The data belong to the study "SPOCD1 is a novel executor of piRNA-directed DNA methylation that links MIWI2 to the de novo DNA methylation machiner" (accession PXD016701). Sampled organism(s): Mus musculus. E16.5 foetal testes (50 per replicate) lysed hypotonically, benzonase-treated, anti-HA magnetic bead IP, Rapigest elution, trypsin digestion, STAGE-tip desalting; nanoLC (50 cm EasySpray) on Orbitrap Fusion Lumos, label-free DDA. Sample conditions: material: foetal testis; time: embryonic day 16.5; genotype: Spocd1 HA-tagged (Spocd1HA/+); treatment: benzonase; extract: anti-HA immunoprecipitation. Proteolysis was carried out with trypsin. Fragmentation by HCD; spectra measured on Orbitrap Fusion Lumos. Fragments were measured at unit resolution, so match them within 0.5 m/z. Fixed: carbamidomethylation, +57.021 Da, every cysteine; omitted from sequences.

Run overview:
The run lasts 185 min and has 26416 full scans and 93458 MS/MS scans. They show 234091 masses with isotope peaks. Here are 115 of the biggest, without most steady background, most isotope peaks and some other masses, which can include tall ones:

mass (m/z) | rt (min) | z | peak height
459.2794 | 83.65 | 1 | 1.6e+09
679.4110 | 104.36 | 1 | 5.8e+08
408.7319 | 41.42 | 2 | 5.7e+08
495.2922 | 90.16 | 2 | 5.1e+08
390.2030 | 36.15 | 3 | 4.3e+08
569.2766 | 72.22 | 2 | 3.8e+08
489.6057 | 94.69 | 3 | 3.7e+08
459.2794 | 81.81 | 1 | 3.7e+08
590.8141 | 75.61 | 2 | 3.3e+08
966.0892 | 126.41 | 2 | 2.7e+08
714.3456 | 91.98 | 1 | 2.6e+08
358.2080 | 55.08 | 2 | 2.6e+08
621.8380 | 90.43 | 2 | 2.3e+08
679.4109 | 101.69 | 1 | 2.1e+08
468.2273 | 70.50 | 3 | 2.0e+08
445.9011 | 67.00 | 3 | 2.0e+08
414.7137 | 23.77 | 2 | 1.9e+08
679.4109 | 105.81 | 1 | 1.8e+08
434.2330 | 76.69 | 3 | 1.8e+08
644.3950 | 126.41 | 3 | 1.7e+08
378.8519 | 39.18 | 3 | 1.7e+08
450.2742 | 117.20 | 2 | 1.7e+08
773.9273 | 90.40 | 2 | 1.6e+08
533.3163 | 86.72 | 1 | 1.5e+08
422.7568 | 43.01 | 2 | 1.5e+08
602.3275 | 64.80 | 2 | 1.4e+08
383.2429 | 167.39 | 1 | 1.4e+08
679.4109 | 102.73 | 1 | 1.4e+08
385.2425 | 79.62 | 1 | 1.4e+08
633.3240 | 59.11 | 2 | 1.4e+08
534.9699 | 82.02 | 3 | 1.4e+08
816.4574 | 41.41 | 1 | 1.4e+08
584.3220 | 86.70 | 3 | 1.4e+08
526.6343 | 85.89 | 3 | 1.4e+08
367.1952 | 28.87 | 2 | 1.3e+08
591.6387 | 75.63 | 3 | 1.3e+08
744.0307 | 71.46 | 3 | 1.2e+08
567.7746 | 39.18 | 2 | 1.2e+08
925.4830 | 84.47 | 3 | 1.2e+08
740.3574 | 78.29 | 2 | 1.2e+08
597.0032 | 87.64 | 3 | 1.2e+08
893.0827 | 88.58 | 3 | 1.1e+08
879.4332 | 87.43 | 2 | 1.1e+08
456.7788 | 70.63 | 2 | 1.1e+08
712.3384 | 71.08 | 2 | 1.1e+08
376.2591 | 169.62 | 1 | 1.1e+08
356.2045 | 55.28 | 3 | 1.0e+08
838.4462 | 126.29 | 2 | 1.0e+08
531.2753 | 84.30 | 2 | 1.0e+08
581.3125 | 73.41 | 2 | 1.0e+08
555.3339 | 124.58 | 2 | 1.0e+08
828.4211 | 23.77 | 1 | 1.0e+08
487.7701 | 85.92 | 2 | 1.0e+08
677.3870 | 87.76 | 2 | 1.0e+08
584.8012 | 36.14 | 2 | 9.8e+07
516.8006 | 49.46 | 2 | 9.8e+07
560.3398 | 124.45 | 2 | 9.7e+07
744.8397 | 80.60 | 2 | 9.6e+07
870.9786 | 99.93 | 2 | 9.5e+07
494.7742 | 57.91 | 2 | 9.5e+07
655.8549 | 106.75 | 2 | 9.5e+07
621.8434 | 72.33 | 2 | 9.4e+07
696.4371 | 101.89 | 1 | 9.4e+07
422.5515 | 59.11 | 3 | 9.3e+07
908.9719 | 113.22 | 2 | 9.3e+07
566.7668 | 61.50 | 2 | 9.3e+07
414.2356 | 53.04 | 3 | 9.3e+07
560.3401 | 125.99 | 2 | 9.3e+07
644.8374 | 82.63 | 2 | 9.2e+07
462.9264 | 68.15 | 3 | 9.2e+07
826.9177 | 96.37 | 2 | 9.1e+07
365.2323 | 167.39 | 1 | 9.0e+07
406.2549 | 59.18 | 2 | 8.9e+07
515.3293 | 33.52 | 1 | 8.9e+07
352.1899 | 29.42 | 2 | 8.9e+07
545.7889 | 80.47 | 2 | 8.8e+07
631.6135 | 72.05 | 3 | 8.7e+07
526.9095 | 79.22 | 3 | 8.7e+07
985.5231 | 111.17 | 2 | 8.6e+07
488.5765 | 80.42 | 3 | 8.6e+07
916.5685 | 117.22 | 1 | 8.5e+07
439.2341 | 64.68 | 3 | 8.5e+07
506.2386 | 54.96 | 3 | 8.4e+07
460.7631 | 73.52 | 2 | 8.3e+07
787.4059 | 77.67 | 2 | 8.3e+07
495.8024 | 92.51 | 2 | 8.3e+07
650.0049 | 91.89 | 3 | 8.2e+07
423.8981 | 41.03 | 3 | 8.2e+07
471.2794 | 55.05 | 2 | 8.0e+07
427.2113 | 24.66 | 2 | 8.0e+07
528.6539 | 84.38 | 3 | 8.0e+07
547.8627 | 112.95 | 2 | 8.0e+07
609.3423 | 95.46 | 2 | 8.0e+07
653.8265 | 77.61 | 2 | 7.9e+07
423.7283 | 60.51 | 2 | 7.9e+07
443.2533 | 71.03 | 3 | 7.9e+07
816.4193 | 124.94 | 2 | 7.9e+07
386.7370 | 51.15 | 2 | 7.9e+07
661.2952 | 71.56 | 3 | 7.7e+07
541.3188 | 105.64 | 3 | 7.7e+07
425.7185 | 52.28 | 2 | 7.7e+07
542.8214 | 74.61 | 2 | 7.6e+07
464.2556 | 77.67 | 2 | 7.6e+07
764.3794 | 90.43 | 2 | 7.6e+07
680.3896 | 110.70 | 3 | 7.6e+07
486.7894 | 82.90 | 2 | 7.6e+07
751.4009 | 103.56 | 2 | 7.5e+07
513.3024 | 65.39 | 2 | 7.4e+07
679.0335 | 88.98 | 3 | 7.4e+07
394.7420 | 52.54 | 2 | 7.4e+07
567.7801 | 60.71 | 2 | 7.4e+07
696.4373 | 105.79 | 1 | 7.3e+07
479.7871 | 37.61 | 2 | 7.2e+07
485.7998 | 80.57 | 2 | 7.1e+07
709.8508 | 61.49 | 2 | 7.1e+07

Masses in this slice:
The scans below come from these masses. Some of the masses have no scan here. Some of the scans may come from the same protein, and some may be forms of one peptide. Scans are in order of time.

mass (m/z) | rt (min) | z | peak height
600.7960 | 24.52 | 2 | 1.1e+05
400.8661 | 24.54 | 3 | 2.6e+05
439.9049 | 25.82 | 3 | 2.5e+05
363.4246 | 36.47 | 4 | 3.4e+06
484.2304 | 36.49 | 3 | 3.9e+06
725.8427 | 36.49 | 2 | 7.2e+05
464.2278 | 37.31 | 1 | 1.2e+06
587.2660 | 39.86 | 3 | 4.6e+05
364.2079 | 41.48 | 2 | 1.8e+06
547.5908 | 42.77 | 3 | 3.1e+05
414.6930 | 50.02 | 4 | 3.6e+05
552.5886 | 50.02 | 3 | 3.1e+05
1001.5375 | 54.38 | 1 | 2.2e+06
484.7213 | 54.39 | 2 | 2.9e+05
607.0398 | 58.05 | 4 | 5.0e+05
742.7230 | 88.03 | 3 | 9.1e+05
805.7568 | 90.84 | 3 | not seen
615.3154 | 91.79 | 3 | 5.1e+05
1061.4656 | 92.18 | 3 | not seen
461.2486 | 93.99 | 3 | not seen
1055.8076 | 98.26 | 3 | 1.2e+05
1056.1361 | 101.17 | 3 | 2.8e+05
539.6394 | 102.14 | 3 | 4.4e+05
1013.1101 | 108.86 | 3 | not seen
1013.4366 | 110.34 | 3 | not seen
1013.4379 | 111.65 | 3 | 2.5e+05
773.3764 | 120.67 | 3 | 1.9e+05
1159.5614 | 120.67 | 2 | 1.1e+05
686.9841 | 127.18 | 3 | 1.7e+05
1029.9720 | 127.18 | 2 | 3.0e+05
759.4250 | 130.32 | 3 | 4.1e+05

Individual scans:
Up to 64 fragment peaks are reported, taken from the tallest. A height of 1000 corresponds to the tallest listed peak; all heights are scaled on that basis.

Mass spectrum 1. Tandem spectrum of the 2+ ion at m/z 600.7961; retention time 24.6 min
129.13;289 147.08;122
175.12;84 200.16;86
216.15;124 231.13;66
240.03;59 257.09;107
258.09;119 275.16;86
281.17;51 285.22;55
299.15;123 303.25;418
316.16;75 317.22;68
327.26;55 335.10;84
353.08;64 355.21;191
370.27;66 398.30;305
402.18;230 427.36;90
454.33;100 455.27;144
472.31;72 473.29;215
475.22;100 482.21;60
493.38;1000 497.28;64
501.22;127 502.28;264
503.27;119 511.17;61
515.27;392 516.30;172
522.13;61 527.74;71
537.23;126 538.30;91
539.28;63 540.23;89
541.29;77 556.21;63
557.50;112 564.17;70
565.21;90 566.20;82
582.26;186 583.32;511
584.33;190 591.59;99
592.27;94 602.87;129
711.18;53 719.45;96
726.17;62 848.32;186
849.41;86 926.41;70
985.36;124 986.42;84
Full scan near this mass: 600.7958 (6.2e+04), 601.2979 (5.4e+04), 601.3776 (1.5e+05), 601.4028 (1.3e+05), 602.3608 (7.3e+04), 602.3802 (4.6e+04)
Matches: {"SKHEEDTVQK": "confident"}
From: Rab3 GTPase-activating protein non-catalytic subunit (Rab3gap2, Q8BMG7)
Identified fragments: [(147.08, "y1"), (275.16, "y2"), (475.22, "y4"), (719.45, "y6"), (848.32, "y7"), (985.36, "y8"), (493.38, "y8^2+"), (557.50, "y9^2+"), (216.15, "b2"), (353.08, "b3"), (482.21, "b4"), (726.17, "b6"), (926.41, "b8"), (129.13, "y1-18"), (257.09, "y2-18"), (258.09, "y2-17"), (335.10, "b3-18"), (454.33, "a4"), (591.59, "parent-18^2+"), (849.41, "y7 isotope"), (986.42, "y8 isotope")]

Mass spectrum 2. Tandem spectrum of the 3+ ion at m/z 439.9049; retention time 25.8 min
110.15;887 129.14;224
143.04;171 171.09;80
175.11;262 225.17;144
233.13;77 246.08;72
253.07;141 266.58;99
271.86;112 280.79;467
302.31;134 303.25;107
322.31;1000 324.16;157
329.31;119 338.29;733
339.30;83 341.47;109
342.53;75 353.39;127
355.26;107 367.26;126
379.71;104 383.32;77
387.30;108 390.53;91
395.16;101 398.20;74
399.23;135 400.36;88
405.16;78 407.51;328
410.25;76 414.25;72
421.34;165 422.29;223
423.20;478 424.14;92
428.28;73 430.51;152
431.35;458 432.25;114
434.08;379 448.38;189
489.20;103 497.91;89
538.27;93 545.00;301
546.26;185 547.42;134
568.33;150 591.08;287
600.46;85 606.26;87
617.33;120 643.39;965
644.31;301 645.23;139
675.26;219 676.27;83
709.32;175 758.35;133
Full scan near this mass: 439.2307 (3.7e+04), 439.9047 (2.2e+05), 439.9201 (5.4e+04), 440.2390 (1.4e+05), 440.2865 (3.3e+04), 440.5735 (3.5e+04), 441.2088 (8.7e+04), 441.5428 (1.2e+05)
Matches: {"HSVVHDPDKKR": "confident"}
From: Transcription factor IIIA (Gtf3a, Q8VHT7)
Identified fragments: [(175.11, "y1"), (303.25, "y2"), (431.35, "y3"), (546.26, "y4"), (643.39, "y5"), (322.31, "y5^2+"), (758.35, "y6"), (379.71, "y6^2+"), (448.38, "y7^2+"), (497.91, "y8^2+"), (591.08, "y10^2+"), (225.17, "b2"), (324.16, "b3"), (423.20, "b4"), (280.79, "b5^2+"), (675.26, "b6"), (338.29, "b6^2+"), (414.25, "y3-17"), (405.16, "b4-18"), (329.31, "b6-18^2+"), (434.08, "parent-18^3+"), (110.15, "immonium H"), (424.14, "b4 isotope"), (432.25, "y3 isotope"), (644.31, "y5 isotope"), (676.27, "b6 isotope")]

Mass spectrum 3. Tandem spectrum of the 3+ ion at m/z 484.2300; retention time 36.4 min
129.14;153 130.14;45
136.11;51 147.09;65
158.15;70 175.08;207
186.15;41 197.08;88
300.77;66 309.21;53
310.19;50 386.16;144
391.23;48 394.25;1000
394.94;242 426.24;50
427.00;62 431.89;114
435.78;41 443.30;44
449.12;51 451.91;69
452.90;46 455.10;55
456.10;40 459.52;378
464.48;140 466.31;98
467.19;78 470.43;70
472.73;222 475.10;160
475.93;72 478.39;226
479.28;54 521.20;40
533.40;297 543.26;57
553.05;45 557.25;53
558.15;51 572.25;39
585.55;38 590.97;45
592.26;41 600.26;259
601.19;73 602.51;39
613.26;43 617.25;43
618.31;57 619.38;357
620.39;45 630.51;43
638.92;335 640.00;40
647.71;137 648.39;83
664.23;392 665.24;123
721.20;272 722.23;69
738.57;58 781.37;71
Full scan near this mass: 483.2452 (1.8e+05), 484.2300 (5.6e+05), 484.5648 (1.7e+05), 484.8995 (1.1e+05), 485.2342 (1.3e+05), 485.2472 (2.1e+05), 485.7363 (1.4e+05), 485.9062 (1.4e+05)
Matches: {"GRGDYDGIGGRGDR": "confident"}
From: ATP-dependent RNA helicase DDX3X (Ddx3x, Q62167)
Identified fragments: [(175.08, "y1"), (617.25, "y6"), (394.25, "y8^2+"), (533.40, "y10^2+"), (619.38, "y12^2+"), (386.16, "b4"), (664.23, "b6"), (721.20, "b7"), (475.10, "b10^2+"), (638.92, "b13^2+"), (600.26, "y6-17"), (197.08, "b2-17"), (186.15, "a2"), (478.39, "parent-18^3+"), (601.19, "y6-17 isotope"), (665.24, "b6 isotope"), (722.23, "b7 isotope")]

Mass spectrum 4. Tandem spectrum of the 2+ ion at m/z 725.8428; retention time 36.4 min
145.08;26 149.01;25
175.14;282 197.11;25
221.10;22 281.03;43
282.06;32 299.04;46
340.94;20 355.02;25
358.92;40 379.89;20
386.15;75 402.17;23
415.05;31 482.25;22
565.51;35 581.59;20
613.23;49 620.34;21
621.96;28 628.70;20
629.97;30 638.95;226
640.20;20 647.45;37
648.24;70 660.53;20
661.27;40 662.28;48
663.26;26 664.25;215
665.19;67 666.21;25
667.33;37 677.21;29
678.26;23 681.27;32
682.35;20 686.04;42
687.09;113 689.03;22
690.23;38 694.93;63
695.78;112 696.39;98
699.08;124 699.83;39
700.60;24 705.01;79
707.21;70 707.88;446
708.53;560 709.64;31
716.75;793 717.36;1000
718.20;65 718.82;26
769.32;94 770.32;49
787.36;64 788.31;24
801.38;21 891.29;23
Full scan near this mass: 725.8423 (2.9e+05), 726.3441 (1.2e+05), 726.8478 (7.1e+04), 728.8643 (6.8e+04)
The same neutral mass as scan 3, in a different charge state and at about the same time. The peaks in common include scan 3's b4, b6, b13^2+ and y1.
Matches: {"GRGDYDGIGGRGDR": "fairly confident"}
From: ATP-dependent RNA helicase DDX3X (Ddx3x, Q62167)
Identified fragments: [(175.14, "y1"), (787.36, "y8"), (386.15, "b4"), (664.25, "b6"), (891.29, "b9"), (638.95, "b13^2+"), (769.32, "y8-18"), (197.11, "b2-17"), (716.75, "parent-18^2+"), (665.19, "b6 isotope"), (788.31, "y8 isotope")]

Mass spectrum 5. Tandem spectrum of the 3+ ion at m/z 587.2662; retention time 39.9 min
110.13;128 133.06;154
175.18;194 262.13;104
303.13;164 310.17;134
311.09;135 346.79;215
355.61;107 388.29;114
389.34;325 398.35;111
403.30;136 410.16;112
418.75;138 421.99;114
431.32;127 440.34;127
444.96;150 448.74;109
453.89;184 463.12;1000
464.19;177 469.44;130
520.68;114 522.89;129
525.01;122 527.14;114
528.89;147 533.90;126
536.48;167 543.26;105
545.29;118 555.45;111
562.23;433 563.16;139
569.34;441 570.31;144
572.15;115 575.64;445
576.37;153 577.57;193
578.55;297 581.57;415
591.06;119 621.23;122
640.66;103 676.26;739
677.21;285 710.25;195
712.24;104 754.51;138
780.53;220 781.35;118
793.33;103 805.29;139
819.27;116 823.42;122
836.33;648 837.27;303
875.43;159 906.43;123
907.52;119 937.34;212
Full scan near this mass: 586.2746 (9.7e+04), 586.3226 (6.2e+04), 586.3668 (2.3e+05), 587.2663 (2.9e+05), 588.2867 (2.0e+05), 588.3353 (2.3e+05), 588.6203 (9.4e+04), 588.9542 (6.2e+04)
Matches: {"EAHKEDITCNVCQR": "confident"}
From: Transcription factor IIIA (Gtf3a, Q8VHT7)
Identified fragments: [(175.18, "y1"), (303.13, "y2"), (463.12, "y3"), (562.23, "y4"), (676.26, "y5"), (836.33, "y6"), (418.75, "y6^2+"), (937.34, "y7"), (712.24, "y11^2+"), (780.53, "y12^2+"), (710.25, "b6"), (355.61, "b6^2+"), (823.42, "b7"), (793.33, "b13^2+"), (819.27, "y6-17"), (805.29, "b7-18"), (403.30, "b7-18^2+"), (906.43, "b8-18"), (310.17, "a3"), (581.57, "parent-18^3+"), (110.13, "immonium H"), (464.19, "y3 isotope"), (563.16, "y4 isotope"), (677.21, "y5 isotope"), (837.27, "y6 isotope")]

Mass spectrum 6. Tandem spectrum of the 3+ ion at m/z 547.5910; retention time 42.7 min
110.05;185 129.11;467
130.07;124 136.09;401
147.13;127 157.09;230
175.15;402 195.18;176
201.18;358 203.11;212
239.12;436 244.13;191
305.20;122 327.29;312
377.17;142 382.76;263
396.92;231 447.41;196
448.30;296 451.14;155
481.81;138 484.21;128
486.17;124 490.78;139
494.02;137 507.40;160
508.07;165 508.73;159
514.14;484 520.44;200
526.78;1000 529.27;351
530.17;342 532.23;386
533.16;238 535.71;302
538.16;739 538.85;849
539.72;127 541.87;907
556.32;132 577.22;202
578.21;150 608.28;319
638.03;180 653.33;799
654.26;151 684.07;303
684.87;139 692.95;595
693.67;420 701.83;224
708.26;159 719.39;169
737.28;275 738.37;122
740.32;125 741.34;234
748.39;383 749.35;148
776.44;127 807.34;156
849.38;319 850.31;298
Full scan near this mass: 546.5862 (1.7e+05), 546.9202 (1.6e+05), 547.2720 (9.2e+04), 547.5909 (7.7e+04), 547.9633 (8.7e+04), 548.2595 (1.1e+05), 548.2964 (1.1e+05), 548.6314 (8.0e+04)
Matches: {"THQCQHTSEPLFR": "confident"}
From: Transcription factor IIIA (Gtf3a, Q8VHT7)
Identified fragments: [(175.15, "y1"), (532.23, "y4"), (748.39, "y6"), (849.38, "y7"), (494.02, "y8^2+"), (638.03, "y10^2+"), (701.83, "y11^2+"), (239.12, "b2"), (447.41, "b7^2+"), (490.78, "b8^2+"), (157.09, "y1-18"), (481.81, "b8-18^2+"), (541.87, "parent-18^3+"), (110.05, "immonium H"), (749.35, "y6 isotope")]

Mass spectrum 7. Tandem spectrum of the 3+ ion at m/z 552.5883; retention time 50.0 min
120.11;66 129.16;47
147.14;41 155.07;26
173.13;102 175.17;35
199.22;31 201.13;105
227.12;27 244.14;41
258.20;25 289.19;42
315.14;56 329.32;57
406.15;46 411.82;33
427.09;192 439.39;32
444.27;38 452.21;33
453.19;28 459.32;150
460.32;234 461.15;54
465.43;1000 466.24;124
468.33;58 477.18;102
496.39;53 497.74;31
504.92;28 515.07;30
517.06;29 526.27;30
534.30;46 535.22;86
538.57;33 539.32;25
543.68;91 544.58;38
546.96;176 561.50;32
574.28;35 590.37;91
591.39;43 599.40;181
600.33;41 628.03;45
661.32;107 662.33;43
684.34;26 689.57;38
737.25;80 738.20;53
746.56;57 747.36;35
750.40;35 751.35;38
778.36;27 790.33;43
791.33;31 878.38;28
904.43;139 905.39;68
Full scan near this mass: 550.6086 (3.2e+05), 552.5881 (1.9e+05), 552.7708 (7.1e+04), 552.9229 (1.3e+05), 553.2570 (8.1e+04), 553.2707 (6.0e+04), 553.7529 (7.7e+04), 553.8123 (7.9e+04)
Matches: {"FDDRGRGDYDGIGGR": "confident"}
From: ATP-dependent RNA helicase DDX3X (Ddx3x, Q62167)
Identified fragments: [(175.17, "y1"), (289.19, "y3"), (459.32, "y5"), (737.25, "y7"), (465.43, "y13^3+"), (534.30, "b4"), (460.32, "b8^2+"), (599.40, "b10^2+"), (684.34, "b12^2+"), (590.37, "b10-18^2+"), (427.09, "y8^2+ or y12^3+"), (546.96, "parent-18^3+")]

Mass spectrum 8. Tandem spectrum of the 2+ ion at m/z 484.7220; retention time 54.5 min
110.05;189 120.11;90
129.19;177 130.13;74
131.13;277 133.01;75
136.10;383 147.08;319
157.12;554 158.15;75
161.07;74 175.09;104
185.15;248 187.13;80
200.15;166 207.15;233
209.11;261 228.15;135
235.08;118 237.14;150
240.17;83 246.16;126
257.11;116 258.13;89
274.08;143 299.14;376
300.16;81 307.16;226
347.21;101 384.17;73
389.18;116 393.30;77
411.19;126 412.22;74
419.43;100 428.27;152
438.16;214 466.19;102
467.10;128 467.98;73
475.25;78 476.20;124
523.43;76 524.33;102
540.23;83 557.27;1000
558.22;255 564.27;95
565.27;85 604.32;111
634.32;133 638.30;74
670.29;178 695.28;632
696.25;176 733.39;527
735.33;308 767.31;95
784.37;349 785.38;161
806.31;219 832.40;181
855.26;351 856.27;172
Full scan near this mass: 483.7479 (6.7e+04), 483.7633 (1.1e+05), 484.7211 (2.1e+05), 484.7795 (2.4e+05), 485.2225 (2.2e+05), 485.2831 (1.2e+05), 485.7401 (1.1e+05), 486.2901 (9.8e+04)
Matches: {"LCGSIMCK": "confident"}
From: Rabenosyn-5 (Rbsn, Q80Y56)
Identified fragments: [(147.08, "y1"), (307.16, "y2"), (438.16, "y3"), (638.30, "y5"), (695.28, "y6"), (855.26, "y7"), (428.27, "y7^2+"), (274.08, "b2"), (246.16, "a2"), (634.32, "a6"), (696.25, "y6 isotope"), (856.27, "y7 isotope")]

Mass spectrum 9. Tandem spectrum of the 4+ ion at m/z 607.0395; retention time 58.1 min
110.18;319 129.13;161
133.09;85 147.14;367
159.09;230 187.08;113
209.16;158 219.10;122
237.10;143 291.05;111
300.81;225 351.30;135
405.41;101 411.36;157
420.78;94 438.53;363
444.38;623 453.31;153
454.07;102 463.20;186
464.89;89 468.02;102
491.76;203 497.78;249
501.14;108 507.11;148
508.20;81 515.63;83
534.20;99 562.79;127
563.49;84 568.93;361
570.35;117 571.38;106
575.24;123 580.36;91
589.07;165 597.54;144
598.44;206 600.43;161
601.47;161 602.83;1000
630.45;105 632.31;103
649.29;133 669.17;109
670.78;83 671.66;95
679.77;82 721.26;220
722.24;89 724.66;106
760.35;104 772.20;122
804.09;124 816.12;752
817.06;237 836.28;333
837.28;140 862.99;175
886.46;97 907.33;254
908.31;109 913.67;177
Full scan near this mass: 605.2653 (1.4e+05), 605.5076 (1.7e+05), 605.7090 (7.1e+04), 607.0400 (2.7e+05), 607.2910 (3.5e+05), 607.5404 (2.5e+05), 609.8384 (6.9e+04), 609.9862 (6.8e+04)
Matches: {"HVLIHTGEKPFVCADDGCNQK": "confident"}
From: Transcription factor IIIA (Gtf3a, Q8VHT7)
Identified fragments: [(147.14, "y1"), (721.26, "y6"), (836.28, "y7"), (907.33, "y8"), (534.20, "y9^2+"), (862.99, "y15^2+"), (913.67, "y16^2+"), (237.10, "b2"), (463.20, "b4"), (600.43, "b5"), (300.81, "b5^2+"), (351.30, "b6^2+"), (444.38, "b8^2+"), (630.45, "b11^2+"), (568.93, "b15^3+"), (219.10, "b2-18"), (209.16, "a2"), (679.77, "b12^2+ or b18^3+"), (760.35, "b13^2+ or b20^3+"), (602.83, "parent-18^4+"), (110.18, "immonium H"), (722.24, "y6 isotope"), (837.28, "y7 isotope"), (908.31, "y8 isotope")]

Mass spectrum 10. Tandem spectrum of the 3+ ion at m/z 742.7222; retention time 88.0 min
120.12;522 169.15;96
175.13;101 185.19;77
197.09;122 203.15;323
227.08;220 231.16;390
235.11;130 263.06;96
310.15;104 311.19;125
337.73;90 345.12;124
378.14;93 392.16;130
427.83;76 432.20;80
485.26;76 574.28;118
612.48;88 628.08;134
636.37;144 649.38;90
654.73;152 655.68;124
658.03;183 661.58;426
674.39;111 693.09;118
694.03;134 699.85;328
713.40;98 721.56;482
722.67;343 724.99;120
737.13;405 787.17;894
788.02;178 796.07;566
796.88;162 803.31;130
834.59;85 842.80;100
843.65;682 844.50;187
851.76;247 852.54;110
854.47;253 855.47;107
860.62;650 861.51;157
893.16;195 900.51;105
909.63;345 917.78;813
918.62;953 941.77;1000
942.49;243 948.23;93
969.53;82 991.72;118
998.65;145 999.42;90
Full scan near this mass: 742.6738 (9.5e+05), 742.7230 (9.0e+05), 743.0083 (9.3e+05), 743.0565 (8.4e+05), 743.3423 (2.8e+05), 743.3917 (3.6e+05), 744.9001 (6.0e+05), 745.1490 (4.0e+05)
Matches: {"TENPVIMGLSSQN(+0.98)GQLRGPVK": "confident"}
From: Probable ATP-dependent RNA helicase DDX6 (Ddx6, P54823)
Identified fragments: [(854.47, "y8"), (427.83, "y8^2+"), (969.53, "y9"), (485.26, "y9^2+"), (693.09, "y13^2+"), (721.56, "y14^2+"), (787.17, "y15^2+"), (843.65, "y16^2+"), (893.16, "y17^2+"), (941.77, "y18^2+"), (998.65, "y19^2+"), (231.16, "b2"), (345.12, "b3"), (942.49, "b18^2+"), (203.15, "a2"), (636.37, "y12^2+ or b6-18"), (737.13, "parent-18^3+"), (855.47, "y8 isotope")]

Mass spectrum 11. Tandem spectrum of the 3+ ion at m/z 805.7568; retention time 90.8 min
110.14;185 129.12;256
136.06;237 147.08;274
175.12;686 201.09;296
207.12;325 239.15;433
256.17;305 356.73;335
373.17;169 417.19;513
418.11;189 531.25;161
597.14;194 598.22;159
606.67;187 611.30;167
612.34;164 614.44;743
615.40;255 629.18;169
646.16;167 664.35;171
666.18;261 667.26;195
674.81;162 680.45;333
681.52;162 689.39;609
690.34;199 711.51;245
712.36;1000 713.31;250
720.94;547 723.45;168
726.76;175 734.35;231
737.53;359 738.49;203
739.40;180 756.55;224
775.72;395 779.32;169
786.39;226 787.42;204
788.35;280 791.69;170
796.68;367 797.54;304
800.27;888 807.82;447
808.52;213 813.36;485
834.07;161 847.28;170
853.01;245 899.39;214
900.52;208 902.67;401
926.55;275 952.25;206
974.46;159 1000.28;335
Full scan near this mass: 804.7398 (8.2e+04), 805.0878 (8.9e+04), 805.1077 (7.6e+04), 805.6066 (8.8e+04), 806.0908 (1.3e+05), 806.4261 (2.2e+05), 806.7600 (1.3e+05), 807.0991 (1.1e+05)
Matches: {"VRPCVVYGGAEIGQQIRDLER": "fairly confident"}
From: ATP-dependent RNA helicase DDX3X (Ddx3x, Q62167)
Identified fragments: [(175.12, "y1"), (417.19, "y3"), (614.44, "y10^2+"), (853.01, "y15^2+"), (902.67, "y16^2+"), (952.25, "y17^2+"), (720.94, "y19^3+"), (256.17, "b2"), (711.51, "b6"), (807.82, "b15^2+"), (1000.28, "b18^2+"), (239.15, "b2-17"), (136.06, "immonium Y"), (418.11, "y3 isotope")]

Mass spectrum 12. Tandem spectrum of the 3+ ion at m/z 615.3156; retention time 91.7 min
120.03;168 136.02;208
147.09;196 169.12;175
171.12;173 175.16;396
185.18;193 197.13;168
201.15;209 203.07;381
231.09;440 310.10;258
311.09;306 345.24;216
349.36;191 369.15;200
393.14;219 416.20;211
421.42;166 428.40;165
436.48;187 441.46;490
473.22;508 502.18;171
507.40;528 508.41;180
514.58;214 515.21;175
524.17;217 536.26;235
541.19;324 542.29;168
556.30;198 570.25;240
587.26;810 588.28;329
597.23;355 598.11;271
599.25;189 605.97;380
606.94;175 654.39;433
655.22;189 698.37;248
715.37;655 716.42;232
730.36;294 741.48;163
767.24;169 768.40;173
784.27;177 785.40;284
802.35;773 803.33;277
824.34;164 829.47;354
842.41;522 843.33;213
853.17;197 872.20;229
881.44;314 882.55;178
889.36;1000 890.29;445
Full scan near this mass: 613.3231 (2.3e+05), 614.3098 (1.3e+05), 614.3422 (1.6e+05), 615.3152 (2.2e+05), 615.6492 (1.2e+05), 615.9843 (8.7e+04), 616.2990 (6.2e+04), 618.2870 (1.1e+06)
Compared with scan 10, this peptide measures about 382.22 Da lighter. The peaks in common include scan 10's b2 and b3. Shifted by that mass: scan 10's y9 to 587.26 (y5 here).
Matches: {"TENPVIMGLSSQNGQLR": "confident"}
From: Probable ATP-dependent RNA helicase DDX6 (Ddx6, P54823)
Identified fragments: [(175.16, "y1"), (416.20, "y3"), (473.22, "y4"), (587.26, "y5"), (715.37, "y6"), (802.35, "y7"), (889.36, "y8"), (872.20, "y16^2+"), (231.09, "b2"), (345.24, "b3"), (541.19, "b5"), (654.39, "b6"), (785.40, "b7"), (842.41, "b8"), (570.25, "y5-17"), (698.37, "y6-17"), (524.17, "b5-17"), (824.34, "b8-18"), (556.30, "b11-18^2+"), (203.07, "a2"), (588.28, "y5 isotope"), (655.22, "b6 isotope"), (716.42, "y6 isotope"), (803.33, "y7 isotope"), (843.33, "b8 isotope"), (890.29, "y8 isotope")]

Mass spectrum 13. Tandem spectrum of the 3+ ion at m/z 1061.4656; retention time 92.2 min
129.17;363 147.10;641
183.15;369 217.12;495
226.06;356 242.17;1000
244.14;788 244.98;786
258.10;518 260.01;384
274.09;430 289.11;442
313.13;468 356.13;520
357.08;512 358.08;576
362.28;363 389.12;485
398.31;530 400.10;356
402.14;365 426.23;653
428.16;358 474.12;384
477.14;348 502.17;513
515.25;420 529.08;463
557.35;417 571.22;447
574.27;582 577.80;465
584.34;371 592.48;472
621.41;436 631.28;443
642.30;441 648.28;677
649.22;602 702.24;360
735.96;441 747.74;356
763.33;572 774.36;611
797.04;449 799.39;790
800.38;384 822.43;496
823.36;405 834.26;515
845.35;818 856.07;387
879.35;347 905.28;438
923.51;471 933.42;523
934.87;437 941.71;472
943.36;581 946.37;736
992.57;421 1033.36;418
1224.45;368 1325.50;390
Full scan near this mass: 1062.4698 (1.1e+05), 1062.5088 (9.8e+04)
Matches: {"GSDELFSTCVSNGPFIM(+15.99)SSSASAAN(+0.98)GNDSKK": "fairly confident"}
From: Polypyrimidine tract-binding protein 1 (Ptbp1, P17225)
Identified fragments: [(147.10, "y1"), (362.28, "y3"), (477.14, "y4"), (648.28, "y6"), (763.33, "y7"), (834.26, "y8"), (905.28, "y9"), (992.57, "y10"), (943.36, "y19^2+"), (1224.45, "y24^2+"), (260.01, "b3"), (389.12, "b4"), (502.17, "b5"), (631.28, "b6-18 or y6-17")]

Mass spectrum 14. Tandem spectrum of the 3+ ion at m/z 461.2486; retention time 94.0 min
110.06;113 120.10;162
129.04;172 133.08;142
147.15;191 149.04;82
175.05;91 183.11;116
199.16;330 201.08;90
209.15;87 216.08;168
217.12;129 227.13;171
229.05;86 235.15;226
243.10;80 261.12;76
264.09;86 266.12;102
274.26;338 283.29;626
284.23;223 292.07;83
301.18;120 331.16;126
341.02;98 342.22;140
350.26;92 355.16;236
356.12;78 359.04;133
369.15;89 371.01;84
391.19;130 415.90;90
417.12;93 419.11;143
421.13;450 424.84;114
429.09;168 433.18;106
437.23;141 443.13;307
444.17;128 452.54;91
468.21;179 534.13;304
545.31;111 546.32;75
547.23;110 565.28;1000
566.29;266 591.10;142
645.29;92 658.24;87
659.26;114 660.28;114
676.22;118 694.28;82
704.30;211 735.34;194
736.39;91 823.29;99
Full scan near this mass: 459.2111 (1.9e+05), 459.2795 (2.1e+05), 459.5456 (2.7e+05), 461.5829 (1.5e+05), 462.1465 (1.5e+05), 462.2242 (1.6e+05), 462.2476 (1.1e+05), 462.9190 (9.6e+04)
Matches: {"CMELIGLPLAHK": "confident"}
From: Rabenosyn-5 (Rbsn, Q80Y56)
Identified fragments: [(147.15, "y1"), (355.16, "y3"), (468.21, "y4"), (565.28, "y5"), (283.29, "y5^2+"), (735.34, "y7"), (424.84, "y8^2+"), (292.07, "b2"), (421.13, "b3"), (534.13, "b4"), (704.30, "b6"), (129.04, "y1-18"), (266.12, "y2-18"), (110.06, "immonium H"), (356.12, "y3 isotope"), (566.29, "y5 isotope"), (736.39, "y7 isotope")]

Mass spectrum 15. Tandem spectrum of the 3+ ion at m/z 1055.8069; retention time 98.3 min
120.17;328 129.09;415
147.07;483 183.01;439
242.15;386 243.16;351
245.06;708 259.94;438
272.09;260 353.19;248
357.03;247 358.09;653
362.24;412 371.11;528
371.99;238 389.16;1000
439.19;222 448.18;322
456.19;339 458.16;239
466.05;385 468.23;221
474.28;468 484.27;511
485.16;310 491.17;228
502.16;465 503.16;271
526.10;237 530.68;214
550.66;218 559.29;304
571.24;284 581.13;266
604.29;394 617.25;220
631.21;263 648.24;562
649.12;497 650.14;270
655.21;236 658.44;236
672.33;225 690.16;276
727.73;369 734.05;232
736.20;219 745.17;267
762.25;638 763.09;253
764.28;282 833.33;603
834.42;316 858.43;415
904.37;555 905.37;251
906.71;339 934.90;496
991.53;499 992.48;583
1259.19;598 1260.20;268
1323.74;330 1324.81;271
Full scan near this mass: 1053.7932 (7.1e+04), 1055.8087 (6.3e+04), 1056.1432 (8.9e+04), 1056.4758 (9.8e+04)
Relative to scan 13, the neutral mass is about 16.98 Da lighter. Shared peaks include scan 13's b3, b4, b5, y1, y3 and y6. Shifted by that mass, divided by the ion's charge: scan 13's y19^2+ to 934.90.
Matches: {"GSDELFSTCVSNGPFIMSSSASAANGNDSKK": "confident"}
From: Polypyrimidine tract-binding protein 1 (Ptbp1, P17225)
Identified fragments: [(147.07, "y1"), (362.24, "y3"), (648.24, "y6"), (762.25, "y7"), (833.33, "y8"), (904.37, "y9"), (991.53, "y10"), (1323.74, "y14"), (727.73, "y15^2+"), (906.71, "y18^2+"), (934.90, "y19^2+"), (1259.19, "y25^2+"), (259.94, "b3"), (389.16, "b4"), (502.16, "b5"), (736.20, "b7"), (129.09, "y1-18"), (745.17, "y7-17"), (631.21, "b6-18 or y6-17"), (120.17, "immonium F"), (763.09, "y7 isotope"), (834.42, "y8 isotope"), (905.37, "y9 isotope"), (1324.81, "y14 isotope")]

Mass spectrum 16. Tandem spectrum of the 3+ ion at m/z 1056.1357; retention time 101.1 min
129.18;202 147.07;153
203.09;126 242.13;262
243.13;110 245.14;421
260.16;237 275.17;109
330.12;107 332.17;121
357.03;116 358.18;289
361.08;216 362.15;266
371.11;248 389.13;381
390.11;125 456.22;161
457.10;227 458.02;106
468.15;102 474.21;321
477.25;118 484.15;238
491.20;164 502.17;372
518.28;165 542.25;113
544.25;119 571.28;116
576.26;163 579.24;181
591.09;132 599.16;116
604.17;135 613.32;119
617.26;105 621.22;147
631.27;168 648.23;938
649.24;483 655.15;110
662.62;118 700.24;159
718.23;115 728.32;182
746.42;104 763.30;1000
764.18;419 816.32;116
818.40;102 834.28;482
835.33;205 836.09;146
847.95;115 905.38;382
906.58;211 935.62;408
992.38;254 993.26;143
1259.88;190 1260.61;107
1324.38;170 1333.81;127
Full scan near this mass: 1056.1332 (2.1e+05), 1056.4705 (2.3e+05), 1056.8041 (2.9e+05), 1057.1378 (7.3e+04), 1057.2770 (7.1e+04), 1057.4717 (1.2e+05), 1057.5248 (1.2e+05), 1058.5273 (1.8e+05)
Compared with scan 15, the neutral mass is about 0.99 Da heavier. Shared peaks include scan 15's b3, b4, b5, y1, y3 and y6.
Matches: {"GSDELFSTCVSNGPFIMSSSASAAN(+0.98)GNDSKK": "confident"}
From: Polypyrimidine tract-binding protein 1 (Ptbp1, P17225)
Identified fragments: [(147.07, "y1"), (275.17, "y2"), (362.15, "y3"), (477.25, "y4"), (648.23, "y6"), (763.30, "y7"), (834.28, "y8"), (905.38, "y9"), (992.38, "y10"), (728.32, "y15^2+"), (935.62, "y19^2+"), (260.16, "b3"), (389.13, "b4"), (502.17, "b5"), (816.32, "y8-18"), (371.11, "b4-18"), (484.15, "b5-18"), (718.23, "b7-18"), (361.08, "a4"), (474.21, "a5"), (621.22, "a6"), (631.27, "b6-18 or y6-17"), (1259.88, "b25^2+ or y25^2+"), (390.11, "b4 isotope"), (764.18, "y7 isotope"), (835.33, "y8 isotope"), (993.26, "y10 isotope")]

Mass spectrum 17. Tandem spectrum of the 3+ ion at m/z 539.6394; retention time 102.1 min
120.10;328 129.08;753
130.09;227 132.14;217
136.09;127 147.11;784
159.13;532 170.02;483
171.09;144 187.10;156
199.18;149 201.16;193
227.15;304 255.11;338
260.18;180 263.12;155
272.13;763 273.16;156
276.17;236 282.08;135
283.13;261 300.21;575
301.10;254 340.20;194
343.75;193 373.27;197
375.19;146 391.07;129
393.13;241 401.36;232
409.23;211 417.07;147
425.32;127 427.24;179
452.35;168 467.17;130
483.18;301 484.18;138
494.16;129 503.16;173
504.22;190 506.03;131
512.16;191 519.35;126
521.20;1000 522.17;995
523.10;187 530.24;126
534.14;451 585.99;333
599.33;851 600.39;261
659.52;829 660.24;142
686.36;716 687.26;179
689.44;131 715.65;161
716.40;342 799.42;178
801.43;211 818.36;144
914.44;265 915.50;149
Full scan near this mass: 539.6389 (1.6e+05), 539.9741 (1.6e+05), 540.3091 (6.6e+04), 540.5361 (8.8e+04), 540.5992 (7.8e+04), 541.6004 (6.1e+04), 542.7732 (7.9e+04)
Matches: {"WIFKQDLSPELLK": "confident"}
From: Rab3 GTPase-activating protein non-catalytic subunit (Rab3gap2, Q8BMG7)
Identified fragments: [(147.11, "y1"), (260.18, "y2"), (373.27, "y3"), (187.10, "y3^2+"), (599.33, "y5"), (686.36, "y6"), (343.75, "y6^2+"), (799.42, "y7"), (914.44, "y8"), (585.99, "y10^2+"), (659.52, "y11^2+"), (716.40, "y12^2+"), (818.36, "b6"), (129.08, "y1-18"), (282.08, "b2-18"), (272.13, "a2"), (300.21, "b2 or y5^2+"), (120.10, "immonium F"), (159.13, "immonium W"), (600.39, "y5 isotope"), (687.26, "y6 isotope"), (915.50, "y8 isotope")]

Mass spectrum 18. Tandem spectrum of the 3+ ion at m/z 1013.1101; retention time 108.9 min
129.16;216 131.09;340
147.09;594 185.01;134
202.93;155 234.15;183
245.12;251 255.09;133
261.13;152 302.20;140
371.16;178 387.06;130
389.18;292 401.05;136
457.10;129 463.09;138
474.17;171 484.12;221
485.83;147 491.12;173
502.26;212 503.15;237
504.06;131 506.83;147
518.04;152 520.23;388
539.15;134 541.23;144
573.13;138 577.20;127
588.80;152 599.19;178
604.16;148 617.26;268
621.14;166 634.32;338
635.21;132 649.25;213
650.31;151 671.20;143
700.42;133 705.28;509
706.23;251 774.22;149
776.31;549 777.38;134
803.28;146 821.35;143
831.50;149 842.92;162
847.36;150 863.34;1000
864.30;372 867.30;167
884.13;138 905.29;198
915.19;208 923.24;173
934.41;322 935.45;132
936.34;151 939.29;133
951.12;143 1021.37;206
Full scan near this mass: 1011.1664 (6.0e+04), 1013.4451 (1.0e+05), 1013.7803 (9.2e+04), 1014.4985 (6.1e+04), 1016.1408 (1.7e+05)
Relative to scan 15, this peptide measures about 128.09 Da lighter. Shared peaks include scan 15's b4 and y1. Shifted by that mass: that scan's y3 to 234.15 (y2 here), y6 to 520.23 (y5 here), y7 to 634.32 (y6 here), y8 to 705.28 (y7 here), y9 to 776.31 (y8 here).
Matches: {"GSDELFSTCVSNGPFIMSSSASAANGNDSK": "fairly confident"}
From: Polypyrimidine tract-binding protein 1 (Ptbp1, P17225)
Identified fragments: [(147.09, "y1"), (234.15, "y2"), (463.09, "y4"), (520.23, "y5"), (634.32, "y6"), (705.28, "y7"), (776.31, "y8"), (863.34, "y9"), (934.41, "y10"), (1021.37, "y11"), (389.18, "b4"), (649.25, "b6"), (503.15, "y5-17"), (617.26, "y6-17"), (847.36, "b16-18^2+"), (474.17, "a5"), (635.21, "y6 isotope"), (706.23, "y7 isotope"), (777.38, "y8 isotope"), (864.30, "y9 isotope"), (935.45, "y10 isotope")]

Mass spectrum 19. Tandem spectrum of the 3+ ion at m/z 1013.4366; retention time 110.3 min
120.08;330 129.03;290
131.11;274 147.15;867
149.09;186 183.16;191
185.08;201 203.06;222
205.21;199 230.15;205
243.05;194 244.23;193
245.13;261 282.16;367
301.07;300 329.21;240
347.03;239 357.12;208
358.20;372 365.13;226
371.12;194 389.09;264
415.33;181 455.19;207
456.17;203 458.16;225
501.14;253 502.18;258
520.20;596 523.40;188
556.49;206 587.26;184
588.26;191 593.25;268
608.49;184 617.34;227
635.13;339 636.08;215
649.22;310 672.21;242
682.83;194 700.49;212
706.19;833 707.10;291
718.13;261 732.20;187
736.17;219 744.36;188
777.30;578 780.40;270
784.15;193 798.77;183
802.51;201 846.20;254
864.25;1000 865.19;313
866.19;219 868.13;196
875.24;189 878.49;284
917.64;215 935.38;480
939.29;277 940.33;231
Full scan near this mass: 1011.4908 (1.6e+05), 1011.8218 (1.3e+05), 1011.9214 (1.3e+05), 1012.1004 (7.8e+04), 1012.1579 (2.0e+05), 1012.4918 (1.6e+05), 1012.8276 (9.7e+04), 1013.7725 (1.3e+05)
Against scan 18, this peptide measures about 0.98 Da heavier. The peaks in common include that scan's b4, b6, y1 and y5.
Matches: {"GSDELFSTCVSNGPFIMSSSASAAN(+0.98)GNDSK": "fairly confident"}
From: Polypyrimidine tract-binding protein 1 (Ptbp1, P17225)
Identified fragments: [(147.15, "y1"), (520.20, "y5"), (635.13, "y6"), (706.19, "y7"), (777.30, "y8"), (864.25, "y9"), (935.38, "y10"), (389.09, "b4"), (502.18, "b5"), (649.22, "b6"), (129.03, "y1-18"), (371.12, "b4-18"), (120.08, "immonium F"), (707.10, "y7 isotope"), (865.19, "y9 isotope")]

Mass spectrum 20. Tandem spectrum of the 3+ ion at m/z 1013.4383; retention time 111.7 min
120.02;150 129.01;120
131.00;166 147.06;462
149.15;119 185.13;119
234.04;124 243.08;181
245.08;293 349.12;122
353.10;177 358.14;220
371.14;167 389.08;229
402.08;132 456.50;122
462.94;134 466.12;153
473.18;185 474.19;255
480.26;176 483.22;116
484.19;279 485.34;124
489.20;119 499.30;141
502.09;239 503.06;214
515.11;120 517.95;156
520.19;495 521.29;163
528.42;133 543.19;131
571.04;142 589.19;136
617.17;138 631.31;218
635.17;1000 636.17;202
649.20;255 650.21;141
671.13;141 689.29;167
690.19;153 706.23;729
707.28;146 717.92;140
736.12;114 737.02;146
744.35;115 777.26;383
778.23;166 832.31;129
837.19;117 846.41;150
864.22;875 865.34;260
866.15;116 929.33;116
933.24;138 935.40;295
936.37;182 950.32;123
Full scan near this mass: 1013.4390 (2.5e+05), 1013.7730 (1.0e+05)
Same precursor as scan 19. Shared peaks include scan 19's b6, y1, y5, y6, y7, y8, y9 and y10.
Matches: {"GSDELFSTCVSNGPFIMSSSASAAN(+0.98)GNDSK": "fairly confident", "GSDELFSTCVSNGPFIMSSSASAANGN(+0.98)DSK": "doubtful"}
The doubt is over which residue is modified.
From: Polypyrimidine tract-binding protein 1 (Ptbp1, P17225)
Identified fragments for the first candidate: [(147.06, "y1"), (234.04, "y2"), (349.12, "y3"), (520.19, "y5"), (635.17, "y6"), (706.23, "y7"), (777.26, "y8"), (864.22, "y9"), (935.40, "y10"), (389.08, "b4"), (649.20, "b6"), (129.01, "y1-18"), (617.17, "y6-18"), (474.19, "a5"), (502.09, "b5 or y5-18"), (120.02, "immonium F"), (521.29, "y5 isotope"), (636.17, "y6 isotope"), (650.21, "b6 isotope"), (707.28, "y7 isotope"), (778.23, "y8 isotope"), (865.34, "y9 isotope"), (936.37, "y10 isotope")]

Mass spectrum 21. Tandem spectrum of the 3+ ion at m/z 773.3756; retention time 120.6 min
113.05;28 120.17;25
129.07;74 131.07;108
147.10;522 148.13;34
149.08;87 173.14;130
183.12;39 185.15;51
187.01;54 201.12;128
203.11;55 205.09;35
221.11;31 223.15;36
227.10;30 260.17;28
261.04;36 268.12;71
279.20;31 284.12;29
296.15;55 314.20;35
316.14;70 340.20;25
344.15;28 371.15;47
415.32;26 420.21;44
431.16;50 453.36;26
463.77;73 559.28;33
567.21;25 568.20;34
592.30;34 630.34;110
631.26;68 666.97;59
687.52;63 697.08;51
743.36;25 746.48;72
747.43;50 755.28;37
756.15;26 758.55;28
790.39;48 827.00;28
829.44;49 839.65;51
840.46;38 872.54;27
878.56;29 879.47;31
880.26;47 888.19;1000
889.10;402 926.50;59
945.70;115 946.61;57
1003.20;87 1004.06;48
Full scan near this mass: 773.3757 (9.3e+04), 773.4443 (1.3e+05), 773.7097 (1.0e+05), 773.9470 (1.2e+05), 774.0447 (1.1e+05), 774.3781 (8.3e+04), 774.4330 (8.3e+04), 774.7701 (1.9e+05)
Matches: {"(+42.01)-ASLDDPGEVREGFLCPLCLK": "confident"}
From: Rabenosyn-5 (Rbsn, Q80Y56)
Identified fragments: [(147.10, "y1"), (260.17, "y2"), (131.07, "y2^2+"), (420.21, "y3"), (630.34, "y5"), (790.39, "y6"), (697.08, "y11^2+"), (746.48, "y12^2+"), (839.65, "y14^2+"), (888.19, "y15^2+"), (945.70, "y16^2+"), (1003.20, "y17^2+"), (201.12, "b2"), (314.20, "b3"), (926.50, "b9"), (183.12, "b2-18"), (296.15, "b3-18"), (173.14, "a2"), (120.17, "immonium F")]

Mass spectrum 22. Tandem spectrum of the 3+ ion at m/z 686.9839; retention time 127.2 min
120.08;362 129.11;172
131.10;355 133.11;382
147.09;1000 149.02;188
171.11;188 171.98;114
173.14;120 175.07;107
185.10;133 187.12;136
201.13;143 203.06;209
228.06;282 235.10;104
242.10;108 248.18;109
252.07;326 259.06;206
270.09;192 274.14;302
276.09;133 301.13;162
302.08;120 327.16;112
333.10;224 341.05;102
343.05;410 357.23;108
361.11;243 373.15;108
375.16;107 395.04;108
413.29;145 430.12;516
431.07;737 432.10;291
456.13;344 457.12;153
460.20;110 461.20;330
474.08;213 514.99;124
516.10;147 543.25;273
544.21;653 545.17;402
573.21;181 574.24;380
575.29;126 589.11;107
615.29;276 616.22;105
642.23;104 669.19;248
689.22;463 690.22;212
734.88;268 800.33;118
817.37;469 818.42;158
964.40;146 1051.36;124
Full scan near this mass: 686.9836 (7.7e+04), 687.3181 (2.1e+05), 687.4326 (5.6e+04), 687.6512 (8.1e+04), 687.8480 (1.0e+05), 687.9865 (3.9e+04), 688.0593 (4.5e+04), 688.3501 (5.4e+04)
Matches: {"(+42.01)-ACSIVQFCSFQDLQSAR": "confident"}
From: Rab3 GTPase-activating protein non-catalytic subunit (Rab3gap2, Q8BMG7)
Identified fragments: [(175.07, "y1"), (333.10, "y3"), (461.20, "y4"), (574.24, "y5"), (689.22, "y6"), (817.37, "y7"), (964.40, "y8"), (1051.36, "y9"), (274.14, "b2"), (361.11, "b3"), (474.08, "b4"), (573.21, "b5"), (228.06, "y2-18"), (343.05, "b3-18"), (456.13, "b4-18"), (800.33, "y7-17 or b13^2+"), (120.08, "immonium F"), (575.29, "y5 isotope"), (690.22, "y6 isotope"), (818.42, "y7 isotope")]

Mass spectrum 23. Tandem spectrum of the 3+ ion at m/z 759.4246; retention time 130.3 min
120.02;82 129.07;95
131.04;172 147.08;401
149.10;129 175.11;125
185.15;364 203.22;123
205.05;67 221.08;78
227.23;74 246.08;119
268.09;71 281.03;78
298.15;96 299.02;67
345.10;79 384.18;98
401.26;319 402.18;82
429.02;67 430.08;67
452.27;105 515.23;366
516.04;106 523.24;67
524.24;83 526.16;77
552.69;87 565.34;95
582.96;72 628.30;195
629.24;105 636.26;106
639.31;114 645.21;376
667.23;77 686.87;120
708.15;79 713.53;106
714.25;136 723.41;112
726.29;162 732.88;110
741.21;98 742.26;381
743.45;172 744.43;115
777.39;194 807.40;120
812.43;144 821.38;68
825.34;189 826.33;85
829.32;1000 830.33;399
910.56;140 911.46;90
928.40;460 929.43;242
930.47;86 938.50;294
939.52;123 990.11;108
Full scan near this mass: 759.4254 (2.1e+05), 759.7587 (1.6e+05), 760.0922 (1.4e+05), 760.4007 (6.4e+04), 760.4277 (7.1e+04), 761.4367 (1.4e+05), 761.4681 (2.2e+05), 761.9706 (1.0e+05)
Matches: {"IAIPGLAGAGN(+0.98)SVLLVSNLNPER": "leaning", "IAIPGLAGAGNSVLLVSN(+0.98)LNPER": "doubtful"}
The doubt is over which residue is modified.
From: Polypyrimidine tract-binding protein 1 (Ptbp1, P17225)
Identified fragments for the first candidate: [(175.11, "y1"), (401.26, "y3"), (515.23, "y4"), (628.30, "y5"), (742.26, "y6"), (829.32, "y7"), (928.40, "y8"), (990.11, "y20^2+"), (185.15, "b2"), (298.15, "b3"), (452.27, "b5"), (565.34, "b6"), (636.26, "b7"), (821.38, "b10"), (825.34, "b18^2+"), (938.50, "b20^2+"), (384.18, "y3-17"), (402.18, "y3 isotope"), (516.04, "y4 isotope"), (629.24, "y5 isotope"), (743.45, "y6 isotope"), (830.33, "y7 isotope"), (929.43, "y8 isotope")]

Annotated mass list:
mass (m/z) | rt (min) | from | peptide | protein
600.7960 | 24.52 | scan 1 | SKHEEDTVQK | Rab3gap2
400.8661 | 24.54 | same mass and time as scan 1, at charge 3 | SKHEEDTVQK | Rab3gap2
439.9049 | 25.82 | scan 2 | HSVVHDPDKKR | Gtf3a
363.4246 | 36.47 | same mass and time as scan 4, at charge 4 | GRGDYDGIGGRGDR | Ddx3x
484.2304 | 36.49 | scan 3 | GRGDYDGIGGRGDR | Ddx3x
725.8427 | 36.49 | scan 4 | GRGDYDGIGGRGDR | Ddx3x
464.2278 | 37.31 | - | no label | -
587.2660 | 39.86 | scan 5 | EAHKEDITCNVCQR | Gtf3a
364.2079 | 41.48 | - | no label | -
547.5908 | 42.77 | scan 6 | THQCQHTSEPLFR | Gtf3a
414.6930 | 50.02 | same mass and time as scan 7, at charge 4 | FDDRGRGDYDGIGGR | Ddx3x
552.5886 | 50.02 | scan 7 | FDDRGRGDYDGIGGR | Ddx3x
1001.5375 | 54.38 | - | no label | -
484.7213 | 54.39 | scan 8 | LCGSIMCK | Rbsn
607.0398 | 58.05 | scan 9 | HVLIHTGEKPFVCADDGCNQK | Gtf3a
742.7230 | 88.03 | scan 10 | TENPVIMGLSSQN(+0.98)GQLRGPVK | Ddx6
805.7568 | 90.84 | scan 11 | VRPCVVYGGAEIGQQIRDLER | Ddx3x
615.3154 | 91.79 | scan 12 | TENPVIMGLSSQNGQLR | Ddx6
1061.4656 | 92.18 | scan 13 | GSDELFSTCVSNGPFIM(+15.99)SSSASAAN(+0.98)GNDSKK | Ptbp1
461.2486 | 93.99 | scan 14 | CMELIGLPLAHK | Rbsn
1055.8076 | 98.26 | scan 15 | GSDELFSTCVSNGPFIMSSSASAANGNDSKK | Ptbp1
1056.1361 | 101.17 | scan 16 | GSDELFSTCVSNGPFIMSSSASAAN(+0.98)GNDSKK | Ptbp1
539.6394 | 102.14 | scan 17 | WIFKQDLSPELLK | Rab3gap2
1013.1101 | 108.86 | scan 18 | GSDELFSTCVSNGPFIMSSSASAANGNDSK | Ptbp1
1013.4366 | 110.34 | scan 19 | GSDELFSTCVSNGPFIMSSSASAAN(+0.98)GNDSK | Ptbp1
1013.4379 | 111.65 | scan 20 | GSDELFSTCVSNGPFIMSSSASAAN(+0.98)GNDSK (site uncertain) | Ptbp1
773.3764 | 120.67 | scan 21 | (+42.01)-ASLDDPGEVREGFLCPLCLK | Rbsn
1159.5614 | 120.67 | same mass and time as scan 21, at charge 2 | (+42.01)-ASLDDPGEVREGFLCPLCLK | Rbsn
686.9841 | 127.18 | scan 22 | (+42.01)-ACSIVQFCSFQDLQSAR | Rab3gap2
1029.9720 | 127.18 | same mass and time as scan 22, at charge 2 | (+42.01)-ACSIVQFCSFQDLQSAR | Rab3gap2
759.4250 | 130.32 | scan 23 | IAIPGLAGAGN(+0.98)SVLLVSNLNPER (site uncertain) | Ptbp1

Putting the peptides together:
- Scans 1, 17 and 22: 3 peptides of Rab3 GTPase-activating protein non-catalytic subunit (Rab3gap2, Q8BMG7). These scans cover residues 2-18, 352-361 and 943-955 of its 1366 residues.
- Scans 2, 5, 6 and 9: 4 peptides of Transcription factor IIIA (Gtf3a, Q8VHT7). These scans cover residues 88-108, 149-161, 209-222 and 295-305 of its 364 residues.
- Scans 3, 4, 7 and 11: 3 peptides of ATP-dependent RNA helicase DDX3X (Ddx3x, Q62167). These scans cover residues 96-113 and 295-315 of its 662 residues.
- Scans 8, 14 and 21: 3 peptides of Rabenosyn-5 (Rbsn, Q80Y56). These scans cover residues 2-21, 180-187 and 189-200 of its 783 residues.
- Scans 10 and 12: 2 peptides of Probable ATP-dependent RNA helicase DDX6 (Ddx6, P54823). These scans cover residues 6-26 of its 483 residues.
- Scans 13, 15, 16, 18, 19, 20 and 23: 3 peptides of Polypyrimidine tract-binding protein 1 (Ptbp1, P17225). These scans cover residues 15-45 and 350-372 of its 555 residues.